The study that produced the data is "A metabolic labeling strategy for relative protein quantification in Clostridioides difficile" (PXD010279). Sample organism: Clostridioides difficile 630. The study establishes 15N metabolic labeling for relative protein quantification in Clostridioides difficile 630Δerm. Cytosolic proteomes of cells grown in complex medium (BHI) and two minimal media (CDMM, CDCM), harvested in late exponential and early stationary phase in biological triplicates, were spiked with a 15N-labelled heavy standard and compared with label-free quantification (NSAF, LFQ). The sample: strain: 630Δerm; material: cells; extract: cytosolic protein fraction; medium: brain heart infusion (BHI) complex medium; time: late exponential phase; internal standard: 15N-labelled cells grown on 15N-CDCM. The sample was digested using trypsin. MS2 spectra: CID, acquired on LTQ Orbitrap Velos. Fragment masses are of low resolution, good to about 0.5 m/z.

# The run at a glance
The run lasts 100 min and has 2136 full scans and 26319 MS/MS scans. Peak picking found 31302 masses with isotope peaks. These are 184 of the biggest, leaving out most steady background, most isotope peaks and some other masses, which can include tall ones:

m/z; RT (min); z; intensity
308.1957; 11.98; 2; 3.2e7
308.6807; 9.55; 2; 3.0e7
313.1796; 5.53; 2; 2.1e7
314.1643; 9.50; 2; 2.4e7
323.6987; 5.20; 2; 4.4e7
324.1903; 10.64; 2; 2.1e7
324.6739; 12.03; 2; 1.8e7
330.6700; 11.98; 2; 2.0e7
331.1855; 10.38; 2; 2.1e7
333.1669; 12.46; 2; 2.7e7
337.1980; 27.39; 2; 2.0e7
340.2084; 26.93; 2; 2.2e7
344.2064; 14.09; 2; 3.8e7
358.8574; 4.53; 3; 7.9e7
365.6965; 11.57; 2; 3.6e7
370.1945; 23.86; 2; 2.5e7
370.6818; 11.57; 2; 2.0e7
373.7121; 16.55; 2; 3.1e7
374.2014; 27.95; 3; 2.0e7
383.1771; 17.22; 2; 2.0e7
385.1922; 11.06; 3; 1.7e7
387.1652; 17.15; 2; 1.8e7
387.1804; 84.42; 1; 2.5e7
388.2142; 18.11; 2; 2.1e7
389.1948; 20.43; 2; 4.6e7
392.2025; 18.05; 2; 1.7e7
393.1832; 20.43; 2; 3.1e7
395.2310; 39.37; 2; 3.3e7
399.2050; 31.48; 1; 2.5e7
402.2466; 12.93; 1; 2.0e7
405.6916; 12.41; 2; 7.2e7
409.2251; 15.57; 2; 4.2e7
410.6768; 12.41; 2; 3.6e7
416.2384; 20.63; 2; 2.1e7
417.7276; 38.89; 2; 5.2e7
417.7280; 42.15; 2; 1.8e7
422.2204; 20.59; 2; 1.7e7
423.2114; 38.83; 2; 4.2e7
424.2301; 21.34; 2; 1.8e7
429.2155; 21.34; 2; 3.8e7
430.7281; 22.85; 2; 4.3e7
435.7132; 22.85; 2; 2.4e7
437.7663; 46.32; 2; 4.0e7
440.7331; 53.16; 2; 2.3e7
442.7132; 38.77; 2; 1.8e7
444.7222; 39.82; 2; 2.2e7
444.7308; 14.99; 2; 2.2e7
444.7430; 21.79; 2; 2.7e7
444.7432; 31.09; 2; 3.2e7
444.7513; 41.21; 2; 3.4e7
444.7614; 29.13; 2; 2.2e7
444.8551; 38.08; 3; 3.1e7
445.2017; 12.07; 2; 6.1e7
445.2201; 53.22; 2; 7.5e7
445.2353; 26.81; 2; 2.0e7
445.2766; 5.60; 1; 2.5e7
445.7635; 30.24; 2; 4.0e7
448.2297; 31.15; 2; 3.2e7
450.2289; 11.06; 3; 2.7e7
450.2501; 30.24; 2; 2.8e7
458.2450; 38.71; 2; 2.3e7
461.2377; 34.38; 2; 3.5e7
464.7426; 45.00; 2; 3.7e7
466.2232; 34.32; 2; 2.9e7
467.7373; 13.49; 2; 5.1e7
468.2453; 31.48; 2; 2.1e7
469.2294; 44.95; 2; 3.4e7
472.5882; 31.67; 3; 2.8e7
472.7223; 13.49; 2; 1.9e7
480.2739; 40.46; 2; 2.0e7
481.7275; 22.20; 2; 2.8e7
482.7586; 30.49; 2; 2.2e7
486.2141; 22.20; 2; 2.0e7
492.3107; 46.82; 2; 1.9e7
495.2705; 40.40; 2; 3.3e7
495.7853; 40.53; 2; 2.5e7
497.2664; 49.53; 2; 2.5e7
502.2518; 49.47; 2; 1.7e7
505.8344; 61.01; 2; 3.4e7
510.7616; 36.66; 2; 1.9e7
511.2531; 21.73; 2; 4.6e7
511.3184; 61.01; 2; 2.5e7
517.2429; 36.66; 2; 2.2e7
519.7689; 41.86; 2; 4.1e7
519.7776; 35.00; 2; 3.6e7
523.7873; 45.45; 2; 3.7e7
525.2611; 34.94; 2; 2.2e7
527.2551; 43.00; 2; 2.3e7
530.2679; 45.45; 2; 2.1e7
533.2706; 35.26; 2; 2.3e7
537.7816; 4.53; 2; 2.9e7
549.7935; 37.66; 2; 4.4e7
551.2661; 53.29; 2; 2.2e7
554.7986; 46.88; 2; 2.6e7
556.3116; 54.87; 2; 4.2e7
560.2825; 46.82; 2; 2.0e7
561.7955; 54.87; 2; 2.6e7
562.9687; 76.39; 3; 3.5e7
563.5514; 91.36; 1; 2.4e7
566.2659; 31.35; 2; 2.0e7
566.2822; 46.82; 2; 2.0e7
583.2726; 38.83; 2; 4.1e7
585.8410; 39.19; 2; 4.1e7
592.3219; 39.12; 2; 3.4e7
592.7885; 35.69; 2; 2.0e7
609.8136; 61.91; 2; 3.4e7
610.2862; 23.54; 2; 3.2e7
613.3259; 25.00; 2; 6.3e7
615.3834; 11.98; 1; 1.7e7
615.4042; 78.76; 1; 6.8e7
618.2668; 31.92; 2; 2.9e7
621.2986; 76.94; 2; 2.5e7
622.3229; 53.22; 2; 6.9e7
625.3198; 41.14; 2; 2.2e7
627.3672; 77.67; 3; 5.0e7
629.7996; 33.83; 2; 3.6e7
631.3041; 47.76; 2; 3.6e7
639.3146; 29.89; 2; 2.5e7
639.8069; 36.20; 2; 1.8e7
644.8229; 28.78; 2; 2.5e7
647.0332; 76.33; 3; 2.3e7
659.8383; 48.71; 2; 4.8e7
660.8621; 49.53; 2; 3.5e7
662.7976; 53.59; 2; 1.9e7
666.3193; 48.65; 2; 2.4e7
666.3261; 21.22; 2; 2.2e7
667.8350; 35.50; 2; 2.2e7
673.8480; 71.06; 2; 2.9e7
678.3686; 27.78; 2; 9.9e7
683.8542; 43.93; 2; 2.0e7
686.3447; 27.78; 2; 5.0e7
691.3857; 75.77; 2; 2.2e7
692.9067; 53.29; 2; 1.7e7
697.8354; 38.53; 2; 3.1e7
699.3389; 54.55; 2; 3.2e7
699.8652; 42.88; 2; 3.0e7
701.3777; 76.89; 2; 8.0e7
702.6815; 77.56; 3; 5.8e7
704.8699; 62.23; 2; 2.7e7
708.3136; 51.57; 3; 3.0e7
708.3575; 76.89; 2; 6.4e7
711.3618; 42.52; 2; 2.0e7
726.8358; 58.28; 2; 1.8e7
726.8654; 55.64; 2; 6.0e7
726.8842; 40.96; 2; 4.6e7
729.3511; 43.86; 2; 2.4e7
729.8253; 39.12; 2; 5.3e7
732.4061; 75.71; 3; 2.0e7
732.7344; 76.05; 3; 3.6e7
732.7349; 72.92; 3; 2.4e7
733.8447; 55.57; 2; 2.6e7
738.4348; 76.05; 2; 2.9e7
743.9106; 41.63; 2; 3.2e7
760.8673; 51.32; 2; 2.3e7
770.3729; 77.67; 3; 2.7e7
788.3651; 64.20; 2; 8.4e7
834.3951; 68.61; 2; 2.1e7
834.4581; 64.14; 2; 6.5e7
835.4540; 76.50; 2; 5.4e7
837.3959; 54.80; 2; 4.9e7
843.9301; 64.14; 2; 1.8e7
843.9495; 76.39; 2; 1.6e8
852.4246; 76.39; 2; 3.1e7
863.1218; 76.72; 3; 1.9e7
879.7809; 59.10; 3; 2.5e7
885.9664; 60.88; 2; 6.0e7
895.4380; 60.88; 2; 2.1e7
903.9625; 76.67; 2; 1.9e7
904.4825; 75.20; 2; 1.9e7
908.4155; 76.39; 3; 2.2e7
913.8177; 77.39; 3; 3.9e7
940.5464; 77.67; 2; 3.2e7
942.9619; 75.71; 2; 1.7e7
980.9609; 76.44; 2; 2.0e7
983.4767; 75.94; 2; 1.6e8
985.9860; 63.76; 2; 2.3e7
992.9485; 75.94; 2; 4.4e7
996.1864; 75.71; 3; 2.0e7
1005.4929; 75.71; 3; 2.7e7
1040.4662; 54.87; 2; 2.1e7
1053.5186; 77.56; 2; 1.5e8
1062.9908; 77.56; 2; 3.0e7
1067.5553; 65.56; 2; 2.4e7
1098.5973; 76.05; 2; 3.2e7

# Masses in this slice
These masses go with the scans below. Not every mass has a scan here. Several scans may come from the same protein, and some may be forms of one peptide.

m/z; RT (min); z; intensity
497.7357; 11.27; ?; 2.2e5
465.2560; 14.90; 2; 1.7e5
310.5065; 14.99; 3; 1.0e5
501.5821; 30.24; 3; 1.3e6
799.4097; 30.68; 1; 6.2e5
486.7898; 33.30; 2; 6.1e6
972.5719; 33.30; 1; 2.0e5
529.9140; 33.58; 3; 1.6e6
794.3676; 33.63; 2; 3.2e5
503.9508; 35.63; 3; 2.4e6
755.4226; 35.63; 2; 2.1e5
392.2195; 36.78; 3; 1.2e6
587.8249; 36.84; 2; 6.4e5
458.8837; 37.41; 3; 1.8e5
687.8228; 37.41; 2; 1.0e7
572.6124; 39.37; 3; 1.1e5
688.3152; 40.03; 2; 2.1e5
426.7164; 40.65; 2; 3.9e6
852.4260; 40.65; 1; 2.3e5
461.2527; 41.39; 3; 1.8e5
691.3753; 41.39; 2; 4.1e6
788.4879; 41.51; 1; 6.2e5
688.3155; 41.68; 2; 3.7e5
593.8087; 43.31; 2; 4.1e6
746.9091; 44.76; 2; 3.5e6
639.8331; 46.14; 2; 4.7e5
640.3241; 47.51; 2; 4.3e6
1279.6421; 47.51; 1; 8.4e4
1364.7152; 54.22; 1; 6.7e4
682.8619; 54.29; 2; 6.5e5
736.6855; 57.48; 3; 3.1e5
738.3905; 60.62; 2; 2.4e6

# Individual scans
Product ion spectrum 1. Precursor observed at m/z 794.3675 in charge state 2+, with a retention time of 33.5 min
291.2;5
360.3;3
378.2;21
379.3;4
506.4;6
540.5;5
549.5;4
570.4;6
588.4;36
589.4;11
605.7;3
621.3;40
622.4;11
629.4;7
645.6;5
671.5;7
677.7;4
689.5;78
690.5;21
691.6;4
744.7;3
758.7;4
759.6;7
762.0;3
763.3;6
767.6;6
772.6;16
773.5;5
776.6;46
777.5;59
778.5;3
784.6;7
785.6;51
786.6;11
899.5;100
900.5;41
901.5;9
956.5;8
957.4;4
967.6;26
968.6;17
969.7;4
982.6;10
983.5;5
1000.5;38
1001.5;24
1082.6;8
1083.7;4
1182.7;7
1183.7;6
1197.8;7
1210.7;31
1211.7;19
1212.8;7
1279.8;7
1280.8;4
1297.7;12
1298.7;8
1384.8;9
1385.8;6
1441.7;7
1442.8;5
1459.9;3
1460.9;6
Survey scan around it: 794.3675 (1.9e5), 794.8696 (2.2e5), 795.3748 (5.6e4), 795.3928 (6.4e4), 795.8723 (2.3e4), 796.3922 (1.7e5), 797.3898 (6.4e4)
Interpreted peaks: 291.2 y3+, 360.3 y4-H2O+, 378.2 y4+, 379.3 y4+ M+1, 506.4 b4+, 570.4 y6-H2O+, 588.4 y6+, 589.4 y6+ M+1, 621.3 b5+, 622.4 b5+ M+1, 671.5 y7-H2O+, 689.5 y7+, 690.5 y7+ M+1, 785.6 p-H2O++, 899.5 b7+, 900.5 b7+ M+1, 967.6 y9+, 968.6 y9+ M+1, 982.6 b8-H2O+, 1000.5 b8+, 1001.5 b8+ M+1, 1082.6 y10+, 1083.7 y10+ M+1, 1182.7 a10+, 1197.8 y11+, 1210.7 b10+, 1211.7 b10+ M+1, 1279.8 b11-H2O+, 1280.8 b11-H2O+ M+1, 1297.7 b11+, 1298.7 b11+ M+1, 1384.8 b12+, 1385.8 b12+ M+1, 1441.7 b13+, 1442.8 b13+ M+1
Shortlist:
1. AYRDDYDTPISSGK, probability 99%
Source protein: Glutamate synthase (aspB1, Q18C58)

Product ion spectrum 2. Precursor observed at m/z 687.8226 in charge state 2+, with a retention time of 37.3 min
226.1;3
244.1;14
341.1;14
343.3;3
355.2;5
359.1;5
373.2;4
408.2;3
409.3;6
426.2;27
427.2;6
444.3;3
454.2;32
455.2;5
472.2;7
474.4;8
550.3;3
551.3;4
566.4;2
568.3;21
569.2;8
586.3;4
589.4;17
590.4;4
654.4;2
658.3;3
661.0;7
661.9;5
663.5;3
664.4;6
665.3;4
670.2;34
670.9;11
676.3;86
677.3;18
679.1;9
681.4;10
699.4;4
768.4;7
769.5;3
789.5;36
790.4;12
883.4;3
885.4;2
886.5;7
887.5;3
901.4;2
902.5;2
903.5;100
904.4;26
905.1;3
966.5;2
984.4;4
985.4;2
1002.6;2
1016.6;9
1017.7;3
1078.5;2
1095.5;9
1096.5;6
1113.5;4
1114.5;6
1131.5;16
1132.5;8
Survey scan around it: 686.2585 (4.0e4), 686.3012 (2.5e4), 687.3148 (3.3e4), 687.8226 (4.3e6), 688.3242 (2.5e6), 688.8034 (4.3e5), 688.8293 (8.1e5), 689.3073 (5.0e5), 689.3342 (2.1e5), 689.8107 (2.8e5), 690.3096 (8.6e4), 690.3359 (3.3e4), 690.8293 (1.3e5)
Interpreted peaks: 244.1 b2+ or y2+, 341.1 b3-H2O+, 355.2 y3-H2O+, 359.1 b3+, 373.2 y3+, 444.3 a4+, 454.2 b4-H2O+, 472.2 b4+, 474.4 y4+, 568.3 b5-H2O+, 586.3 b5+, 589.4 y5+, 590.4 y5+ M+1, 658.3 y6-H2O+, 676.3 y6+, 677.3 y6+ M+1, 679.1 p-H2O++, 681.4 b6-H2O+, 699.4 b6+, 768.4 b7-H2O+, 789.5 y7+, 790.4 y7+ M+1, 883.4 b8-H2O+, 885.4 y8-H2O+, 886.5 y8-NH3+, 887.5 y8-NH3+ M+1, 901.4 b8+, 903.5 y8+, 904.4 y8+ M+1, 984.4 b9-H2O+, 1002.6 b9+, 1016.6 y9+, 1017.7 y9+ M+1, 1131.5 b10+ or y10+
Shortlist:
1. ENDINLSDTEPK, probability 99%
Source protein: Glutamate synthase (aspB1, Q18C58)

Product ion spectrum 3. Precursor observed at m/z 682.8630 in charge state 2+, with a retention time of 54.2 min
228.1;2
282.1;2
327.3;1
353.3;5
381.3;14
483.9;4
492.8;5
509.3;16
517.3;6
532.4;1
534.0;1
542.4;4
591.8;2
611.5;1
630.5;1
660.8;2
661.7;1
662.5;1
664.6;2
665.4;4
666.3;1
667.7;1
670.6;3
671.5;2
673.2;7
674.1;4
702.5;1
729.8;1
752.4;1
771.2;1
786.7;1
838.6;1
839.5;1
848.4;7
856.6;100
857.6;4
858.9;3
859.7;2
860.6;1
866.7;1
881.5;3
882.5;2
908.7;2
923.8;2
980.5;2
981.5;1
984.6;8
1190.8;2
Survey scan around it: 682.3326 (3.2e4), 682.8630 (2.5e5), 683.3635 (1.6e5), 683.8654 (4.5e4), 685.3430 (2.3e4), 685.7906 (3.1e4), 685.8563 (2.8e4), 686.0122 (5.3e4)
Interpreted peaks: 353.3 a4+, 381.3 b4+, 483.9 y8-H2O++, 492.8 y8++, 509.3 b5+, 517.3 y4+, 542.4 y9++, 848.4 b8+, 856.6 y7+, 857.6 y7+ M+1, 984.6 y8+, 1190.8 b11+
Shortlist:
1. (-17.03)-QAVVQPEIDNIR, probability 99%
Source protein: Glutamate synthase (aspB1, Q18C58)

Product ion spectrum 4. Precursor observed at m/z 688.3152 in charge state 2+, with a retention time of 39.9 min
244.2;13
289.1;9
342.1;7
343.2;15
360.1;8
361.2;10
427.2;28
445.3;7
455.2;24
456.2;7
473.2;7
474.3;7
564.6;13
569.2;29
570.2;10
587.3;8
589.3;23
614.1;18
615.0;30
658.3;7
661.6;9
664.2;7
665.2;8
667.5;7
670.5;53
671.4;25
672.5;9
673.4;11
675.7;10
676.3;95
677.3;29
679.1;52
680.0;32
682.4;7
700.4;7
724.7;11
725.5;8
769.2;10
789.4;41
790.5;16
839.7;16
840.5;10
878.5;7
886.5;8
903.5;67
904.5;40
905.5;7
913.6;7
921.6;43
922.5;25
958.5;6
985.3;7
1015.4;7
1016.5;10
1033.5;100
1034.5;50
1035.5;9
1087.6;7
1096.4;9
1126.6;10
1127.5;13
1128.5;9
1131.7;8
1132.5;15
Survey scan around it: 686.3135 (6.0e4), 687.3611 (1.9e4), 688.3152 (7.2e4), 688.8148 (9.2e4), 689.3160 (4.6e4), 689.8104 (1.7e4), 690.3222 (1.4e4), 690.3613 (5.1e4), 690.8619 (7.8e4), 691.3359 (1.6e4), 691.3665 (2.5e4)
Relative to scan 2, this peptide measures about 0.99 Da heavier. Recurring here: that scan's y4+, y5+, y6+, y7+, y8+ and y9+.
Interpreted peaks: 244.2 y2+, 342.1 b3-H2O+, 343.2 b3-NH3+, 360.1 b3+, 445.3 a4+, 455.2 b4-H2O+, 473.2 b4+, 474.3 y4+, 569.2 b5-H2O+, 587.3 b5+, 589.3 y5+, 658.3 y6-H2O+, 676.3 y6+, 677.3 y6+ M+1, 679.1 p-H2O++, 682.4 b6-H2O+, 700.4 b6+, 789.4 y7+, 790.5 y7+ M+1, 886.5 y8-NH3+, 903.5 y8+, 904.5 y8+ M+1, 985.3 b9-H2O+, 1016.5 y9+, 1131.7 y10+, 1132.5 b10+
Shortlist:
1. EN(+0.98)DINLSDTEPK, probability 95%
Source protein: Glutamate synthase (aspB1, Q18C58)

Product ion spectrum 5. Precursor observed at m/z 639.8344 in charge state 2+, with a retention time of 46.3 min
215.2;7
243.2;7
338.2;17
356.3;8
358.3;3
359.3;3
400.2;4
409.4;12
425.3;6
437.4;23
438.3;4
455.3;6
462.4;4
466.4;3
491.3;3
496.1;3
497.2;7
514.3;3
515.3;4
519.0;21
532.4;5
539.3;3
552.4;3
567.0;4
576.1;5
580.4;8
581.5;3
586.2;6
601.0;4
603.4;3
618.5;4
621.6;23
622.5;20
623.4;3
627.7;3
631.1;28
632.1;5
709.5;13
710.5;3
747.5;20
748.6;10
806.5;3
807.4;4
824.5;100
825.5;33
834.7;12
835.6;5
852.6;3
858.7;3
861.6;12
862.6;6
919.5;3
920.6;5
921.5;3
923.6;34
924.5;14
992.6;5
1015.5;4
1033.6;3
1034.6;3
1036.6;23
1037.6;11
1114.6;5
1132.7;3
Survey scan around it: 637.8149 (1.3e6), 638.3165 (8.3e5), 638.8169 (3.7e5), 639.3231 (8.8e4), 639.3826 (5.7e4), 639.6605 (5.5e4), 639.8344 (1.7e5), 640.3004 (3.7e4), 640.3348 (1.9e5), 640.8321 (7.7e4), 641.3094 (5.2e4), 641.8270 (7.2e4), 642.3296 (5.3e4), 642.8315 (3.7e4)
Interpreted peaks: 215.2 a2+, 243.2 b2+, 338.2 b3-H2O+, 356.3 b3+, 409.4 y3+, 437.4 b4-H2O+, 455.3 b4+, 462.4 y8++, 466.4 y4+, 519.0 y9++, 552.4 b5-H2O+, 580.4 y5+, 581.5 y5+ M+1, 631.1 p-H2O++, 709.5 y6+, 710.5 y6+ M+1, 806.5 y7-H2O+, 807.4 y7-NH3+, 824.5 y7+, 825.5 y7+ M+1, 923.6 y8+, 924.5 y8+ M+1, 1015.5 b9-H2O+, 1033.6 b9+, 1036.6 y9+, 1037.6 y9+ M+1, 1114.6 b10-H2O+
Shortlist:
1. EILVDENGYVK, probability 99%
Source protein: Glutamate synthase (aspB1, Q18C58)

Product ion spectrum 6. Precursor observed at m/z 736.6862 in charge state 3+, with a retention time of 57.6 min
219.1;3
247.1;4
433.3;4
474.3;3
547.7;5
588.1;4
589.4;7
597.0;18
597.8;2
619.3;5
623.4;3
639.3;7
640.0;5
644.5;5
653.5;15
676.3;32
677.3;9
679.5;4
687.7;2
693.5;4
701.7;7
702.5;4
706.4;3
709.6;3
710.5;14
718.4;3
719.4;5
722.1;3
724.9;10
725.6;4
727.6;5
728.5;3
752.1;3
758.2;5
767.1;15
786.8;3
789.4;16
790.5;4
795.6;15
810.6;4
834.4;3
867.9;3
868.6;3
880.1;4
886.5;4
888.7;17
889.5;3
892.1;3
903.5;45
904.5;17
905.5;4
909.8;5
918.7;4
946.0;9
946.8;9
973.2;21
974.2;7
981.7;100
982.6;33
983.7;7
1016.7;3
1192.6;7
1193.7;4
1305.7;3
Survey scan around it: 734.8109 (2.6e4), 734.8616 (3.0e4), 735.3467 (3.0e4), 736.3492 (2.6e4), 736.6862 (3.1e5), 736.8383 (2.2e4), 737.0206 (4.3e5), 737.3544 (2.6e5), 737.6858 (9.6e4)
Relative to scan 2, this peptide measures about 833.41 Da heavier. The peaks in common include scan 2's y4+, y5+, y6+, y7+, y8+ and y9+. Moved by the same mass: scan 2's b3+ to 1192.6 (b10+ here), b4+ to 1305.7 (b11+ here).
Interpreted peaks: 219.1 a2+, 433.3 b4+, 474.3 y4+, 589.4 y5+, 597.0 b10++, 619.3 b5+, 623.4 y11++, 653.5 b11++, 676.3 y6+, 677.3 y6+ M+1, 706.4 b6+, 710.5 b12++, 752.1 y13++, 767.1 b13++, 789.4 y7+, 790.5 y7+ M+1, 795.6 y14++, 810.6 b14++, 834.4 b7+, 867.9 b15++, 886.5 y8-NH3+, 888.7 y15++, 903.5 y8+, 904.5 y8+ M+1, 918.7 b16++, 946.0 y16++, 981.7 y17++, 1016.7 y9+, 1192.6 b10+, 1193.7 b10+ M+1, 1305.7 b11+
Shortlist:
1. FVADWSKENDINLSDTEPK, probability 99%
Source protein: Glutamate synthase (aspB1, Q18C58)

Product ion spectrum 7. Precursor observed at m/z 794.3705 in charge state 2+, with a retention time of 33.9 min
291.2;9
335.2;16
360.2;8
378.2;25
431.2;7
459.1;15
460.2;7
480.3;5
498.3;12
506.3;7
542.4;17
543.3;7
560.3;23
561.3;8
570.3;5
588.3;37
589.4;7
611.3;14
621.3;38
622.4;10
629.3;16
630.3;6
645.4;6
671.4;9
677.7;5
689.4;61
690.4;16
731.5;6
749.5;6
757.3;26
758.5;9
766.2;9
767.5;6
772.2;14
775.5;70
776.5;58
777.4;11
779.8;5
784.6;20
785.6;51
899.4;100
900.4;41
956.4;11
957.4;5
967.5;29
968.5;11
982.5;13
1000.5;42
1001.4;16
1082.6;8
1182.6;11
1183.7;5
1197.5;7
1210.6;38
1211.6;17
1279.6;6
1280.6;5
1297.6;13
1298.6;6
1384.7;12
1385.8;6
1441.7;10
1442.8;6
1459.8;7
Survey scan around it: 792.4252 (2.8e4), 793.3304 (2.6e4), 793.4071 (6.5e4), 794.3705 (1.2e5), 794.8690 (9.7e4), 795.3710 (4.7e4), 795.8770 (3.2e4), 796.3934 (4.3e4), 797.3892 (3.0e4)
The same precursor as scan 1 and at about the same time. Shared peaks include that scan's b13+, y3+, y4+, y6+, y7+, y9+, y10+ and y11+.
Interpreted peaks: 291.2 y3+, 360.2 y4-H2O+, 378.2 y4+, 506.3 b4+, 570.3 y6-H2O+, 588.3 y6+, 589.4 y6+ M+1, 621.3 b5+, 622.4 b5+ M+1, 671.4 y7-H2O+, 689.4 y7+, 690.4 y7+ M+1, 785.6 p-H2O++, 899.4 b7+, 900.4 b7+ M+1, 967.5 y9+, 968.5 y9+ M+1, 982.5 b8-H2O+, 1000.5 b8+, 1001.4 b8+ M+1, 1082.6 y10+, 1182.6 a10+, 1197.5 y11+, 1210.6 b10+, 1211.6 b10+ M+1, 1279.6 b11-H2O+, 1297.6 b11+, 1298.6 b11+ M+1, 1384.7 b12+, 1385.8 b12+ M+1, 1441.7 b13+, 1442.8 b13+ M+1
Shortlist:
1. AYRDDYDTPISSGK, probability 99%
Source protein: Glutamate synthase (aspB1, Q18C58)

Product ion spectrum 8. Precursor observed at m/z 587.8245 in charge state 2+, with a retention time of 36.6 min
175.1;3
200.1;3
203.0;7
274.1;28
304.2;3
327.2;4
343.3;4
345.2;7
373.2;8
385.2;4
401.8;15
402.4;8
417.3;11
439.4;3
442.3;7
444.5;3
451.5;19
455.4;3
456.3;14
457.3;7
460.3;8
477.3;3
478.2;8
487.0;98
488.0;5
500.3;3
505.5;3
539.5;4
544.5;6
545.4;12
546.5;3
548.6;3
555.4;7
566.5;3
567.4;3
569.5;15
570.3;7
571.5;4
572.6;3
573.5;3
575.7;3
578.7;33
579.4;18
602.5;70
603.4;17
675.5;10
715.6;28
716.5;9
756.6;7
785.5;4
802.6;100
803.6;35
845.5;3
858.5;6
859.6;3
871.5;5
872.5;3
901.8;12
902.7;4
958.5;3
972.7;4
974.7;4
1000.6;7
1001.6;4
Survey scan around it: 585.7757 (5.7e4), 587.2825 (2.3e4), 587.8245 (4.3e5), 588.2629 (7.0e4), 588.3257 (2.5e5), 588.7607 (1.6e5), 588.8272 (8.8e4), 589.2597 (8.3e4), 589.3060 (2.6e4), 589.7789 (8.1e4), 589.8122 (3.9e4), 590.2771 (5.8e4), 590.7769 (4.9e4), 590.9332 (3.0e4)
Interpreted peaks: 274.1 b3+, 304.2 y2+, 345.2 a4+, 373.2 b4+, 401.8 y7++, 417.3 y3+, 442.3 b5-H2O+, 451.5 y8++, 460.3 b5+, 487.0 y9++, 545.4 y4+, 546.5 y4+ M+1, 555.4 b6-H2O+, 573.5 b6+, 578.7 p-H2O++, 602.5 y5+, 603.4 y5+ M+1, 715.6 y6+, 716.5 y6+ M+1, 785.5 y7-NH3+, 802.6 y7+, 803.6 y7+ M+1, 871.5 b9+, 872.5 b9+ M+1, 901.8 y8+, 902.7 y8+ M+1, 972.7 y9+, 1000.6 b10+, 1001.6 b10+ M+1
Shortlist:
1. SDAVSIGKLER, probability 99%
Source protein: Glutamate synthase (aspB1, Q18C58)

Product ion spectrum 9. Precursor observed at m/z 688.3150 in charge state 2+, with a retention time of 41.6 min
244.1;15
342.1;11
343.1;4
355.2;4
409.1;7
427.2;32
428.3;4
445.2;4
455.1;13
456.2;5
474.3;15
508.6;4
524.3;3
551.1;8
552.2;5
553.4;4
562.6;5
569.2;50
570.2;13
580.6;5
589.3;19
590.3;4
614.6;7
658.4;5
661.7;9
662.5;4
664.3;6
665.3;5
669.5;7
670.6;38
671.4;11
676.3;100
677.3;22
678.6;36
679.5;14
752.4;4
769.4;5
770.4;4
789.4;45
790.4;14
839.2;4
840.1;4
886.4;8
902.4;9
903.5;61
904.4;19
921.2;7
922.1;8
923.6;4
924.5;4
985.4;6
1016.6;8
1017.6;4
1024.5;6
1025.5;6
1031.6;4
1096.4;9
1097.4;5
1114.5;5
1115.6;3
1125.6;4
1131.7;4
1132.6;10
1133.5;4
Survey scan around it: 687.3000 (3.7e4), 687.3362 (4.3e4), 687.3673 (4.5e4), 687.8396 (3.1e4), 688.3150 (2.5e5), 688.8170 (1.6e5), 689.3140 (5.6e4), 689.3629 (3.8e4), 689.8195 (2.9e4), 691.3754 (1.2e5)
Same precursor as scan 4, but 2 min later. Shared peaks include that scan's y2+, y4+, y5+, y6+, y7+, y8+, y9+ and y10+.
Interpreted peaks: 244.1 y2+, 342.1 b3-H2O+, 355.2 y3-H2O+, 445.2 a4+, 455.1 b4-H2O+, 474.3 y4+, 569.2 b5-H2O+, 589.3 y5+, 590.3 y5+ M+1, 658.4 y6-H2O+, 676.3 y6+, 677.3 y6+ M+1, 769.4 b7-H2O+, 789.4 y7+, 790.4 y7+ M+1, 886.4 y8-NH3+, 902.4 b8+, 903.5 y8+, 904.4 y8+ M+1, 985.4 b9-H2O+, 1016.6 y9+, 1017.6 y9+ M+1, 1131.7 y10+, 1132.6 b10+, 1133.5 b10+ M+1
Shortlist:
1. EN(+0.98)DINLSDTEPK, probability 95%
Source protein: Glutamate synthase (aspB1, Q18C58)

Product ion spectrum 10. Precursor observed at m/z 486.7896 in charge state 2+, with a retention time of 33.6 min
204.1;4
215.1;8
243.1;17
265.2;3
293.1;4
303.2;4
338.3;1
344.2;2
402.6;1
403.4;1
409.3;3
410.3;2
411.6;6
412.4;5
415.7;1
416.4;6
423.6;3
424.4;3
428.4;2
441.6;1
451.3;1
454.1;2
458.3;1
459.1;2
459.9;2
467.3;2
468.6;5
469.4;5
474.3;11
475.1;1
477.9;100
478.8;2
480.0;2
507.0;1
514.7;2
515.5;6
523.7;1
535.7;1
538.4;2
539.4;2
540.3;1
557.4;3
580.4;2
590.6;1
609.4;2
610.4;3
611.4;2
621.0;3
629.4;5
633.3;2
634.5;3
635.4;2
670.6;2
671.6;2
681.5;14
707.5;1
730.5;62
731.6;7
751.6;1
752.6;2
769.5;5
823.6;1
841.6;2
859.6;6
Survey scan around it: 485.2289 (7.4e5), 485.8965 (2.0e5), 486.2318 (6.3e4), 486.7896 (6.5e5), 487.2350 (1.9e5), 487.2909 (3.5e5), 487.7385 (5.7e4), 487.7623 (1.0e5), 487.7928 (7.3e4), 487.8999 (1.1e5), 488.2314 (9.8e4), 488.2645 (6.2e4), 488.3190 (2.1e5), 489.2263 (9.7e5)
Interpreted peaks: 204.1 y2+, 215.1 a2+, 243.1 b2+, 303.2 y3+, 416.4 y4+, 477.9 p-H2O++, 515.5 y5+, 539.4 b5-H2O+, 557.4 b5+, 629.4 y6+, 670.6 b6+, 730.5 y7+, 731.6 y7+ M+1, 769.5 b7+, 859.6 y8+
Shortlist:
1. IETNVIVGK, probability 99%
Source protein: Glutamate synthase (aspB1, Q18C58)

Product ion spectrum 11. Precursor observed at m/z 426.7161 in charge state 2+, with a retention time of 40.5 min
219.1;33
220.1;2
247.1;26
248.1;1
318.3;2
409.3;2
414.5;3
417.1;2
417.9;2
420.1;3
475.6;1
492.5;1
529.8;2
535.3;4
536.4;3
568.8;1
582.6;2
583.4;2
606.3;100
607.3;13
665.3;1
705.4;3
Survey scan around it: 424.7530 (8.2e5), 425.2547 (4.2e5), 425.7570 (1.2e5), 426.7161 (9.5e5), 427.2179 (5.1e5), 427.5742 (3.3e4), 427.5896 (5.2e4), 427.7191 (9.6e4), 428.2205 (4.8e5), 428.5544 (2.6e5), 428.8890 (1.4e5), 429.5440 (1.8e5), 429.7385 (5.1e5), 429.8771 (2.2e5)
Interpreted peaks: 219.1 a2+, 247.1 b2+, 318.3 b3+, 420.1 y3+, 535.3 y4+, 606.3 y5+, 607.3 y5+ M+1, 705.4 y6+
Shortlist:
1. FVADWSK, probability 99%
Source protein: Glutamate synthase (aspB1, Q18C58)

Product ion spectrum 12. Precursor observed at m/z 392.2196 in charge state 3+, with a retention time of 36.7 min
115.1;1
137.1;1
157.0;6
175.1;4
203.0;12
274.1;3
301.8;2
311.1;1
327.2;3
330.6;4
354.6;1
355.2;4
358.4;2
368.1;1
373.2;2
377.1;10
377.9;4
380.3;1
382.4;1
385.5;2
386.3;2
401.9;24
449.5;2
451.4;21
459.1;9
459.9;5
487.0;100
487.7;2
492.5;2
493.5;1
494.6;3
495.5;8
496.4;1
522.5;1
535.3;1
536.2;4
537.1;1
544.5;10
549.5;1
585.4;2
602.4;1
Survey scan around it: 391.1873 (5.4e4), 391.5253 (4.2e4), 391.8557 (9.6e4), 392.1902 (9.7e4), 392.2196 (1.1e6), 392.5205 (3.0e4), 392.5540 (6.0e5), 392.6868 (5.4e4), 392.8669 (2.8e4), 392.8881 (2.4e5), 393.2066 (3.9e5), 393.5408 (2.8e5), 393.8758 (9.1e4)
Same neutral mass as scan 8, at another charge and at about the same time. The peaks in common include scan 8's b3+, y7++, y8++ and y9++.
Interpreted peaks: 157.0 y1-H2O+, 203.0 b2+, 274.1 b3+, 355.2 b4-H2O+, 401.9 y7++, 451.4 y8++, 487.0 y9++, 544.5 y10++
Shortlist:
1. SDAVSIGKLER, probability 99%
Source protein: Glutamate synthase (aspB1, Q18C58)

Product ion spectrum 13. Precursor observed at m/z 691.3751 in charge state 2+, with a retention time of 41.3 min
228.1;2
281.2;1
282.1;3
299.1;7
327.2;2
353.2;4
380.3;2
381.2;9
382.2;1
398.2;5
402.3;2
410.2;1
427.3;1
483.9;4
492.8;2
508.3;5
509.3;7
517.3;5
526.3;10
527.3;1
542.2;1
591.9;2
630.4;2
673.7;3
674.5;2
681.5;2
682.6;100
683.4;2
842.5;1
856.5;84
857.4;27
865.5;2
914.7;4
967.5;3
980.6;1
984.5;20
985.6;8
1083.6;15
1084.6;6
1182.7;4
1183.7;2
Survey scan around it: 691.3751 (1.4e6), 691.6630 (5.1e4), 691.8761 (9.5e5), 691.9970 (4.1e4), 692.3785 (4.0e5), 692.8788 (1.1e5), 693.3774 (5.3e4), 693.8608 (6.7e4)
Compared with scan 3, the neutral mass is about 17.02 Da heavier. Shared peaks include that scan's y4+, y7+ and y8+. Moved by the same mass: that scan's b4+ to 398.2, b5+ to 526.3, b8+ to 865.5.
Interpreted peaks: 281.2 b3-H2O+, 282.1 b3-NH3+, 299.1 b3+, 380.3 b4-H2O+, 381.2 b4-NH3+, 382.2 b4-NH3+ M+1, 398.2 b4+, 402.3 y3+, 483.9 y8-H2O++, 508.3 b5-H2O+, 509.3 b5-NH3+, 517.3 y4+, 526.3 b5+, 527.3 b5+ M+1, 682.6 p-H2O++, 856.5 y7+, 857.4 y7+ M+1, 865.5 b8+, 967.5 y8-NH3+, 984.5 y8+, 985.6 y8+ M+1, 1083.6 y9+, 1084.6 y9+ M+1, 1182.7 y10+, 1183.7 y10+ M+1
Shortlist:
1. QAVVQPEIDNIR, probability 99%
Source protein: Glutamate synthase (aspB1, Q18C58)

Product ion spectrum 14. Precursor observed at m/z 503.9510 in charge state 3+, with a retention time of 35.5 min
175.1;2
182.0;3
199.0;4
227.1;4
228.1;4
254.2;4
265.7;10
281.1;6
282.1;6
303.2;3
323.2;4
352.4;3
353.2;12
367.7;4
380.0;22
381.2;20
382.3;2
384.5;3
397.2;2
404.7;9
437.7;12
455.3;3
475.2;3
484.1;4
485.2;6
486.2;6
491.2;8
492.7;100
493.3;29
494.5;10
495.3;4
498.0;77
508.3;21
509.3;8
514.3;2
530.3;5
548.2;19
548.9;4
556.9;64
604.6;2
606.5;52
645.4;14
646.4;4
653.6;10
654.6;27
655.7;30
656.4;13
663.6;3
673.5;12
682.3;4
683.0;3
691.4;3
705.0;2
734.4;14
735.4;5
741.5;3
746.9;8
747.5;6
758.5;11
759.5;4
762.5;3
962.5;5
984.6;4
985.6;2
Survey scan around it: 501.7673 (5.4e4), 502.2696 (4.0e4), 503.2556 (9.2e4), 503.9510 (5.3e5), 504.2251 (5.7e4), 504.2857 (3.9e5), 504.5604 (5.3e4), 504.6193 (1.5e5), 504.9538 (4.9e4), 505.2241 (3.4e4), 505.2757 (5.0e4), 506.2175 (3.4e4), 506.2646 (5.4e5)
Compared with scan 13, the neutral mass is about 128.10 Da heavier. Moved by the same mass: scan 13's y3+ to 530.3 (y4+ here), y4+ to 645.4 (y5+ here), y7+ to 984.6 (y8+ here).
Interpreted peaks: 265.7 y4++, 380.0 y6++, 404.7 y10+++, 437.7 y11+++, 492.7 y8++, 498.0 p-H2O+++, 508.3 b5-H2O+, 530.3 y4+, 556.9 y9++, 606.5 y10++, 645.4 y5+, 646.4 y5+ M+1, 655.7 y11++, 673.5 b12-H2O++, 691.4 y12++, 734.4 b7-H2O+, 735.4 b7-H2O+ M+1, 758.5 y6+, 759.5 y6+ M+1, 962.5 b9-H2O+, 984.6 y8+, 985.6 y8+ M+1
Shortlist:
1. QAVVQPEIDNIRK, probability 99%
Source protein: Glutamate synthase (aspB1, Q18C58)

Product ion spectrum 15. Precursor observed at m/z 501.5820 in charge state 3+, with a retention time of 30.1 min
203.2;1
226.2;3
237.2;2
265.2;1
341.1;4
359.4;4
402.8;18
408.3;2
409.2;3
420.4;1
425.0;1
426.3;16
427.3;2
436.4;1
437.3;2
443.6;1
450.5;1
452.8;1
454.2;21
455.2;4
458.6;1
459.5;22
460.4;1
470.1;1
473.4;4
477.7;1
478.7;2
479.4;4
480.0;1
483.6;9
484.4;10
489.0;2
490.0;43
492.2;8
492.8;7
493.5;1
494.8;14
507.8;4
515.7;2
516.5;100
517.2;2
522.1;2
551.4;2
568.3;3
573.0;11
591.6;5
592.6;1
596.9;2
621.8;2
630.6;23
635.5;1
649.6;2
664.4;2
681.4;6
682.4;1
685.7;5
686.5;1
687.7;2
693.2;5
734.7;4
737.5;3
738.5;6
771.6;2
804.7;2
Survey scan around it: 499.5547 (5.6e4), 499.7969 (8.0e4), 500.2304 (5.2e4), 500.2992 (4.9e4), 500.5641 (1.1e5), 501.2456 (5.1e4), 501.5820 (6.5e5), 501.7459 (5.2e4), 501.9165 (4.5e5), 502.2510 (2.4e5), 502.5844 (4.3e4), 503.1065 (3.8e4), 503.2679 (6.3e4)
Interpreted peaks: 226.2 b2-H2O+, 402.8 y7++, 454.2 b4-H2O+, 459.5 y8++, 484.4 y4-NH3+, 516.5 y9++, 573.0 y10++, 630.6 y11++
Shortlist:
1. ENDINLSDTEPKK, probability 98%
Source protein: Glutamate synthase (aspB1, Q18C58)

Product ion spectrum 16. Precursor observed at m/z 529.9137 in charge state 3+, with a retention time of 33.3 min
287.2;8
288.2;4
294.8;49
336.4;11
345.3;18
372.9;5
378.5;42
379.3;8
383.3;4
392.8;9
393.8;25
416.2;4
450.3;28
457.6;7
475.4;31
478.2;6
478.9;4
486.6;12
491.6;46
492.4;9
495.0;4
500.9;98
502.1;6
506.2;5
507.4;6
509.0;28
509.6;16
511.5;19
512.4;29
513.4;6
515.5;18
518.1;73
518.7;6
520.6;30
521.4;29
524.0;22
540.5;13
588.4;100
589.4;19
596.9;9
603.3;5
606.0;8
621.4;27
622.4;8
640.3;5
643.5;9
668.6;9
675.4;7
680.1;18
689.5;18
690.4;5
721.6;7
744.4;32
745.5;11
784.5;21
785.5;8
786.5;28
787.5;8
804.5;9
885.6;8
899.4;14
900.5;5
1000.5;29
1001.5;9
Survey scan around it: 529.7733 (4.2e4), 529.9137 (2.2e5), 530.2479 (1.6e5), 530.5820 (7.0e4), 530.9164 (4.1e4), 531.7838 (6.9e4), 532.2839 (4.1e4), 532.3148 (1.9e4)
The same neutral mass as scan 1, in a different charge state and at about the same time. The peaks in common include that scan's b5+, b7+, b8+, y4+, y6+ and y7+.
Interpreted peaks: 294.8 y6++, 345.3 y7++, 378.5 y4+, 392.8 b6++, 393.8 y8-H2O++, 450.3 b7++, 475.4 y9-H2O++, 491.6 y5+, 500.9 b8++, 540.5 b9-H2O++, 588.4 y6+, 589.4 y6+ M+1, 596.9 b10-H2O++, 603.3 b5-H2O+, 606.0 b10++, 621.4 b5+, 622.4 b5+ M+1, 668.6 y12-H2O++, 689.5 y7+, 690.4 y7+ M+1, 721.6 b13++, 784.5 b6+, 785.5 b6+ M+1, 786.5 y8-H2O+, 804.5 y8+, 899.4 b7+, 900.5 b7+ M+1, 1000.5 b8+, 1001.5 b8+ M+1
Shortlist:
1. AYRDDYDTPISSGK, probability 99%
Source protein: Glutamate synthase (aspB1, Q18C58)

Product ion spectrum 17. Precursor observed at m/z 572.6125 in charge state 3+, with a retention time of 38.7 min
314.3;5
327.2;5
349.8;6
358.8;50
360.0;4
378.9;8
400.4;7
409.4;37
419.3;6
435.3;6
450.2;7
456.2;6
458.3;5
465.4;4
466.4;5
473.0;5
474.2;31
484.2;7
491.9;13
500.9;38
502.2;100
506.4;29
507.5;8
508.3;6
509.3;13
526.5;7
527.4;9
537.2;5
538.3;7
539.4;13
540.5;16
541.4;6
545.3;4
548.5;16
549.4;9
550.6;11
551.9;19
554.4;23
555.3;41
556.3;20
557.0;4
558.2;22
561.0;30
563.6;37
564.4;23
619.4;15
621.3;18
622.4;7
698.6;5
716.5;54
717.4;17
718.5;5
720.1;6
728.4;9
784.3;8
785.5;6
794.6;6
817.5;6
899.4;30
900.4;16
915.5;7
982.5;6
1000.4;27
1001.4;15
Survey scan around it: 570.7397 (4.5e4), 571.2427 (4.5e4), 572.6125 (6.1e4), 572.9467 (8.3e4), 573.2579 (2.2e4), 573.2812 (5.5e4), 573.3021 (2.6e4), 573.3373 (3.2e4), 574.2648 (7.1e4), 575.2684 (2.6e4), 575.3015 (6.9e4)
Relative to scan 7, the neutral mass is about 128.09 Da heavier. Recurring here: that scan's b5+, b7+ and b8+. Moved by the same mass: scan 7's y3+ to 419.3 (y4+ here), y4+ to 506.4 (y5+ here), y6+ to 716.5 (y7+ here), y7+ to 817.5 (y8+ here).
Interpreted peaks: 314.3 y3-H2O+, 358.8 y7++, 409.4 y8++, 419.3 y4+, 450.2 b7++, 491.9 b8-H2O++, 500.9 b8++, 506.4 y5+, 507.5 y5+ M+1, 539.4 y10-H2O++, 540.5 b9-H2O++, 548.5 y10++, 619.4 y6+, 621.3 b5+, 622.4 b5+ M+1, 716.5 y7+, 717.4 y7+ M+1, 817.5 y8+, 899.4 b7+, 900.4 b7+ M+1, 915.5 y9-NH3+, 1000.4 b8+, 1001.4 b8+ M+1
Shortlist:
1. AYRDDYDTPISSGKK, probability 99%
Source protein: Glutamate synthase (aspB1, Q18C58)

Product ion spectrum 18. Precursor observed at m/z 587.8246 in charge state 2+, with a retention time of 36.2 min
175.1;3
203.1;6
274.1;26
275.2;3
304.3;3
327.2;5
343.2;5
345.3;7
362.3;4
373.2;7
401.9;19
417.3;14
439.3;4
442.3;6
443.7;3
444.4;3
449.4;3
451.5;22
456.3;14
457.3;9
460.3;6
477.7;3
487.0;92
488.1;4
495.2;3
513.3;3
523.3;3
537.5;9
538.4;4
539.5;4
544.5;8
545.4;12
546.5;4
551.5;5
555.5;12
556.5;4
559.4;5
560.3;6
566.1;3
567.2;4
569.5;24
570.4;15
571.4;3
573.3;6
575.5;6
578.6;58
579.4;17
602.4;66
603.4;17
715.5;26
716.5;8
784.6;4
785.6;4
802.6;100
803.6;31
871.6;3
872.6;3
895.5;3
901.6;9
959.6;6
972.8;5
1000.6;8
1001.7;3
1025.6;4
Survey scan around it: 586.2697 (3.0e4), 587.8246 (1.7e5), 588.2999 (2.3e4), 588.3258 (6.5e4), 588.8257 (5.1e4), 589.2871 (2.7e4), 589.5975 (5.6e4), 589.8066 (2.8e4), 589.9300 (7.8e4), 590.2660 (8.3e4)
The same precursor as scan 8 and at about the same time. The peaks in common include scan 8's y4+, y5+, y6+, y7+, y7++, y8+, y8++ and y9++.
Interpreted peaks: 203.1 b2+, 274.1 b3+, 304.3 y2+, 345.3 a4+, 373.2 b4+, 401.9 y7++, 417.3 y3+, 451.5 y8++, 460.3 b5+, 487.0 y9++, 545.4 y4+, 546.5 y4+ M+1, 573.3 b6+, 578.6 p-H2O++, 602.4 y5+, 603.4 y5+ M+1, 715.5 y6+, 716.5 y6+ M+1, 784.6 y7-H2O+, 802.6 y7+, 803.6 y7+ M+1, 871.6 b9+, 901.6 y8+, 1000.6 b10+, 1001.7 b10+ M+1
Shortlist:
1. SDAVSIGKLER, probability 99%
Source protein: Glutamate synthase (aspB1, Q18C58)

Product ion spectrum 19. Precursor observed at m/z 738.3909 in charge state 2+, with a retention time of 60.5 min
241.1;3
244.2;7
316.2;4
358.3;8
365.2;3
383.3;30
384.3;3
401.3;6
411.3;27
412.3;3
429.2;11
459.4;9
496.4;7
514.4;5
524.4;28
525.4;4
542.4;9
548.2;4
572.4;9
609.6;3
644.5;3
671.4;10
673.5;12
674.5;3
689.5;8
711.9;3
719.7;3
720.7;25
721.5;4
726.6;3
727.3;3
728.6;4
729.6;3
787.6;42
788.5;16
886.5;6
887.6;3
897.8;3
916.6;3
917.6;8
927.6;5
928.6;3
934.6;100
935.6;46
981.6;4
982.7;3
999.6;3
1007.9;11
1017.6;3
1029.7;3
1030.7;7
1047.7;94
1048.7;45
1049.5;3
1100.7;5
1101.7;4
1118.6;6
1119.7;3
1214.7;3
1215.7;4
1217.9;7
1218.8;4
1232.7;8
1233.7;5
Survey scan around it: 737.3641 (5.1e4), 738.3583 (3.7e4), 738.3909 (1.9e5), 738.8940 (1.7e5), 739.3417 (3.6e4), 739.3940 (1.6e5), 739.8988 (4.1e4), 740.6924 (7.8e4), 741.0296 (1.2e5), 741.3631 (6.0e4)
Interpreted peaks: 241.1 b2-H2O+, 244.2 y2+, 316.2 b3+, 358.3 y3+, 401.3 a4+, 411.3 b4-H2O+, 429.2 b4+, 459.4 y4+, 514.4 a5+, 524.4 b5-H2O+, 542.4 b5+, 572.4 y5+, 609.6 y11++, 671.4 b6-H2O+, 673.5 y6+, 674.5 y6+ M+1, 689.5 b6+, 787.6 y7+, 788.5 y7+ M+1, 886.5 b8-H2O+, 916.6 y8-H2O+, 917.6 y8-NH3+, 934.6 y8+, 935.6 y8+ M+1, 999.6 b9-H2O+, 1017.6 b9+, 1029.7 y9-H2O+, 1030.7 y9-NH3+, 1047.7 y9+, 1048.7 y9+ M+1, 1100.7 b10-H2O+, 1118.6 b10+, 1119.7 b10+ M+1, 1214.7 b11-H2O+, 1215.7 b11-NH3+, 1217.9 y11+, 1218.8 y11+ M+1, 1232.7 b11+, 1233.7 b11+ M+1
Shortlist:
1. EEGIIFNTLTNPK, probability 99%
Source protein: Glutamate synthase (aspB1, Q18C58)

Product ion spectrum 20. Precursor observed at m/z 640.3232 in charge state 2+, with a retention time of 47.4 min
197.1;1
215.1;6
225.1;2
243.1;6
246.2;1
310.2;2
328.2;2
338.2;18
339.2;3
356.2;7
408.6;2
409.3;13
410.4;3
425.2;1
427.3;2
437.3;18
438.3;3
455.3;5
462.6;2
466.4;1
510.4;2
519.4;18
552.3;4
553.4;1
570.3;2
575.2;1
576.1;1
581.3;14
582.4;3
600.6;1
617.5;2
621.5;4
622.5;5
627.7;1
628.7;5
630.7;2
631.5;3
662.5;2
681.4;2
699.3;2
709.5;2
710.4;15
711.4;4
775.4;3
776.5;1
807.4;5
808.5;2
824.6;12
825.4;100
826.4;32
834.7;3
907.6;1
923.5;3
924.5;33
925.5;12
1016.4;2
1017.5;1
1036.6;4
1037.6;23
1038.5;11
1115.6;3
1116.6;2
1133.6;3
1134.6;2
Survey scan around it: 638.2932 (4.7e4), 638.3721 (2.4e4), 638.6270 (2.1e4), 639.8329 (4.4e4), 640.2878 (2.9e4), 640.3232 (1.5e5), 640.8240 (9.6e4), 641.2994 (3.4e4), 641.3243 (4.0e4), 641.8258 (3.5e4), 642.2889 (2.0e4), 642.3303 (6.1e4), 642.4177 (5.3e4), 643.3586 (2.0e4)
Against scan 5, the neutral mass is about 0.98 Da heavier. The peaks in common include that scan's b2+, b3+, b4+, y3+ and y9++.
Interpreted peaks: 215.1 a2+, 243.1 b2+, 246.2 y2+, 328.2 a3+, 338.2 b3-H2O+, 356.2 b3+, 409.3 y3+, 410.4 y3+ M+1, 437.3 b4-H2O+, 455.3 b4+, 519.4 y9++, 552.3 b5-H2O+, 553.4 b5-H2O+ M+1, 570.3 b5+, 581.3 y5+, 582.4 y5+ M+1, 631.5 p-H2O++, 681.4 b6-H2O+, 710.4 y6+, 711.4 y6+ M+1, 807.4 y7-H2O+, 825.4 y7+, 826.4 y7+ M+1, 924.5 y8+, 925.5 y8+ M+1, 1016.4 b9-H2O+, 1037.6 y9+, 1038.5 y9+ M+1, 1115.6 b10-H2O+
Shortlist:
1. EILVDEN(+0.98)GYVK, probability 98%
Source protein: Glutamate synthase (aspB1, Q18C58)

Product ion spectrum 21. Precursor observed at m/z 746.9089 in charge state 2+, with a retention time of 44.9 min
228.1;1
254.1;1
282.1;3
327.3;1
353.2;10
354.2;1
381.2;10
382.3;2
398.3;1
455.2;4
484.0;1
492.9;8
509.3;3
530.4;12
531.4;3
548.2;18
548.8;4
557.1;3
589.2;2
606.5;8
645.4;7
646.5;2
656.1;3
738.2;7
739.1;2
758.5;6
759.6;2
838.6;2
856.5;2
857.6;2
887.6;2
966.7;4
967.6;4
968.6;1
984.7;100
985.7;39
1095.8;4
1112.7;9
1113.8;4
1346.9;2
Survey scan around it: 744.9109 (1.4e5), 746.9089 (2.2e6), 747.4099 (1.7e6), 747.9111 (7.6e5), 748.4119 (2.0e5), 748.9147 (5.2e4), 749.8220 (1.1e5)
Against scan 14, this peptide measures about 17.03 Da lighter. Recurring here: scan 14's y4+, y5+, y6+, y8+, y8++, y9++ and y11++.
Interpreted peaks: 282.1 b3+, 353.2 a4+, 381.2 b4+, 382.3 b4+ M+1, 492.9 y8++, 509.3 b5+, 530.4 y4+, 531.4 y4+ M+1, 548.2 y9-H2O++, 557.1 y9++, 645.4 y5+, 646.5 y5+ M+1, 656.1 y11++, 758.5 y6+, 759.6 y6+ M+1, 887.6 y7+, 966.7 y8-H2O+, 967.6 y8-NH3+, 968.6 y8-NH3+ M+1, 984.7 y8+, 985.7 y8+ M+1, 1095.8 y9-NH3+, 1112.7 y9+, 1113.8 y9+ M+1, 1346.9 b12+
Shortlist:
1. (-17.03)-QAVVQPEIDNIRK, probability 99%
Source protein: Glutamate synthase (aspB1, Q18C58)

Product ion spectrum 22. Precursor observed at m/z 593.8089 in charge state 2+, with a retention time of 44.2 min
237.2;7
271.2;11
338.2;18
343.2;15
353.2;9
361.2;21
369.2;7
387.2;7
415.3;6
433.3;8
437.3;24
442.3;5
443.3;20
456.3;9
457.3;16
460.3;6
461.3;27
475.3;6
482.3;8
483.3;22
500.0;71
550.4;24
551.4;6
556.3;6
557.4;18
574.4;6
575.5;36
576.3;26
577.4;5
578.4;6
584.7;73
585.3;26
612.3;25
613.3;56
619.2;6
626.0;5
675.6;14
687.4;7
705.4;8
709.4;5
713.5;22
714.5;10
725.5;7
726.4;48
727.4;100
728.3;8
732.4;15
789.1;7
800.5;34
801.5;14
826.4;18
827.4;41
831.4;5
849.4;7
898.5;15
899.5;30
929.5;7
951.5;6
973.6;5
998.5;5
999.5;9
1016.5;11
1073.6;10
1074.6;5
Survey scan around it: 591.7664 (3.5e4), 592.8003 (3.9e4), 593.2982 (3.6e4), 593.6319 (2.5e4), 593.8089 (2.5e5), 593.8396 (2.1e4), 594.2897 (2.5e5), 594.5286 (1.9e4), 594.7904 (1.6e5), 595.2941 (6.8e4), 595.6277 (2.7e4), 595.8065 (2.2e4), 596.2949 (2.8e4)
Interpreted peaks: 338.2 y2+, 369.2 b4-H2O+, 387.2 b4+, 437.3 y3+, 456.3 b5-H2O+, 500.0 y8-H2O++, 550.4 y4+, 551.4 y4+ M+1, 584.7 p-H2O++, 619.2 b6-H2O+, 713.5 y5+, 714.5 y5+ M+1, 732.4 b7-H2O+, 800.5 y6+, 801.5 y6+ M+1, 831.4 b8-H2O+, 849.4 b8+, 929.5 y7+, 998.5 y8-H2O+, 999.5 y8-NH3+, 1016.5 y8+, 1073.6 y9+, 1074.6 y9+ M+1
Shortlist:
1. LGSESYIVYR, probability 99%
Source protein: Glutamate synthase (aspB1, Q18C58)

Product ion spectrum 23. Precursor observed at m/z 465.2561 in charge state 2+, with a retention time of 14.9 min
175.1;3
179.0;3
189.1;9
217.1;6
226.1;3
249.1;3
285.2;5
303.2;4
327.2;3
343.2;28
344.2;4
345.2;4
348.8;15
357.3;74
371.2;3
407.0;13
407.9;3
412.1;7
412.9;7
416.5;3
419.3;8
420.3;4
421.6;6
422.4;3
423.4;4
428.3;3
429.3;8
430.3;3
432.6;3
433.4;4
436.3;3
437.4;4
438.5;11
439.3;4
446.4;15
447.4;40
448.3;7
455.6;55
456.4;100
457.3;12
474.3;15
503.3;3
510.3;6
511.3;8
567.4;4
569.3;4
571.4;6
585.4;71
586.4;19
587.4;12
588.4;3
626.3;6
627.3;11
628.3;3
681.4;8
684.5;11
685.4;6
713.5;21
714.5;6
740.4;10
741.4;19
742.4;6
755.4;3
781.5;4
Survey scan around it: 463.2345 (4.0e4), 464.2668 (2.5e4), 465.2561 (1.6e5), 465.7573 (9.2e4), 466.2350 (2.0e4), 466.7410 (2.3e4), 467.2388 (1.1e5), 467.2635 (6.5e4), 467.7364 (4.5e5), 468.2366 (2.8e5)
Interpreted peaks: 175.1 y1+, 189.1 a2+, 217.1 b2+, 327.2 b3-H2O+, 343.2 y3+, 345.2 b3+, 357.3 y6++, 474.3 b4+, 567.4 y5-H2O+, 569.3 b5-H2O+, 585.4 y5+, 586.4 y5+ M+1, 587.4 b5+, 588.4 b5+ M+1, 684.5 b6+, 685.4 b6+ M+1, 713.5 y6+, 714.5 y6+ M+1, 755.4 b7+
Shortlist:
1. SEKELPAR, probability 99%
Source protein: Glutamate synthase (aspB1, Q18C58)

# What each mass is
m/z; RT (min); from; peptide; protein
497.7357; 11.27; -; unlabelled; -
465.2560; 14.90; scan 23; SEKELPAR; aspB1
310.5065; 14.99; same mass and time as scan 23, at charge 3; SEKELPAR; aspB1
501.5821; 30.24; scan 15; ENDINLSDTEPKK; aspB1
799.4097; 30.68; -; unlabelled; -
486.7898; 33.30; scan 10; IETNVIVGK; aspB1
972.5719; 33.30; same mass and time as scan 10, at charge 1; IETNVIVGK; aspB1
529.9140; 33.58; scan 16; AYRDDYDTPISSGK; aspB1
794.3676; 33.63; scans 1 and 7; AYRDDYDTPISSGK; aspB1
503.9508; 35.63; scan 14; QAVVQPEIDNIRK; aspB1
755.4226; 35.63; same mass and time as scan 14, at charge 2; QAVVQPEIDNIRK; aspB1
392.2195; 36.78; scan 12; SDAVSIGKLER; aspB1
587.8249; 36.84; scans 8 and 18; SDAVSIGKLER; aspB1
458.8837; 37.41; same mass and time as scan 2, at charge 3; ENDINLSDTEPK; aspB1
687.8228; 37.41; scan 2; ENDINLSDTEPK; aspB1
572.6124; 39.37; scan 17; AYRDDYDTPISSGKK; aspB1
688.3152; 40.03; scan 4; EN(+0.98)DINLSDTEPK; aspB1
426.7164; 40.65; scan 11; FVADWSK; aspB1
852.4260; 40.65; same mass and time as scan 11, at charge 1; FVADWSK; aspB1
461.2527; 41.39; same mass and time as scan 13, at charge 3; QAVVQPEIDNIR; aspB1
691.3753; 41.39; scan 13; QAVVQPEIDNIR; aspB1
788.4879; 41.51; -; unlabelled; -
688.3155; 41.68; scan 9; EN(+0.98)DINLSDTEPK; aspB1
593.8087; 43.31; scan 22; LGSESYIVYR; aspB1
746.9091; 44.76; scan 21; (-17.03)-QAVVQPEIDNIRK; aspB1
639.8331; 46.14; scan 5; EILVDENGYVK; aspB1
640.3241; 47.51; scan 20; EILVDEN(+0.98)GYVK; aspB1
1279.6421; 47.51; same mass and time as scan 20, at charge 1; EILVDEN(+0.98)GYVK; aspB1
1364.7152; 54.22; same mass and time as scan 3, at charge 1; (-17.03)-QAVVQPEIDNIR; aspB1
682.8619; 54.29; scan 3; (-17.03)-QAVVQPEIDNIR; aspB1
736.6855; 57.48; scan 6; FVADWSKENDINLSDTEPK; aspB1
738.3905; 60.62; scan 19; EEGIIFNTLTNPK; aspB1

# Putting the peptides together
- Scans 1, 2, 3, 4, 5, 6, 7, 8, 9, 10, 11, 12, 13, 14, 15, 16, 17, 18, 19, 20, 21, 22 and 23: 14 peptides of Glutamate synthase (aspB1, Q18C58). These scans cover residues 108-138, 190-202, 207-215, 268-282, 302-311, 313-320 and 329-352 of its 464 residues.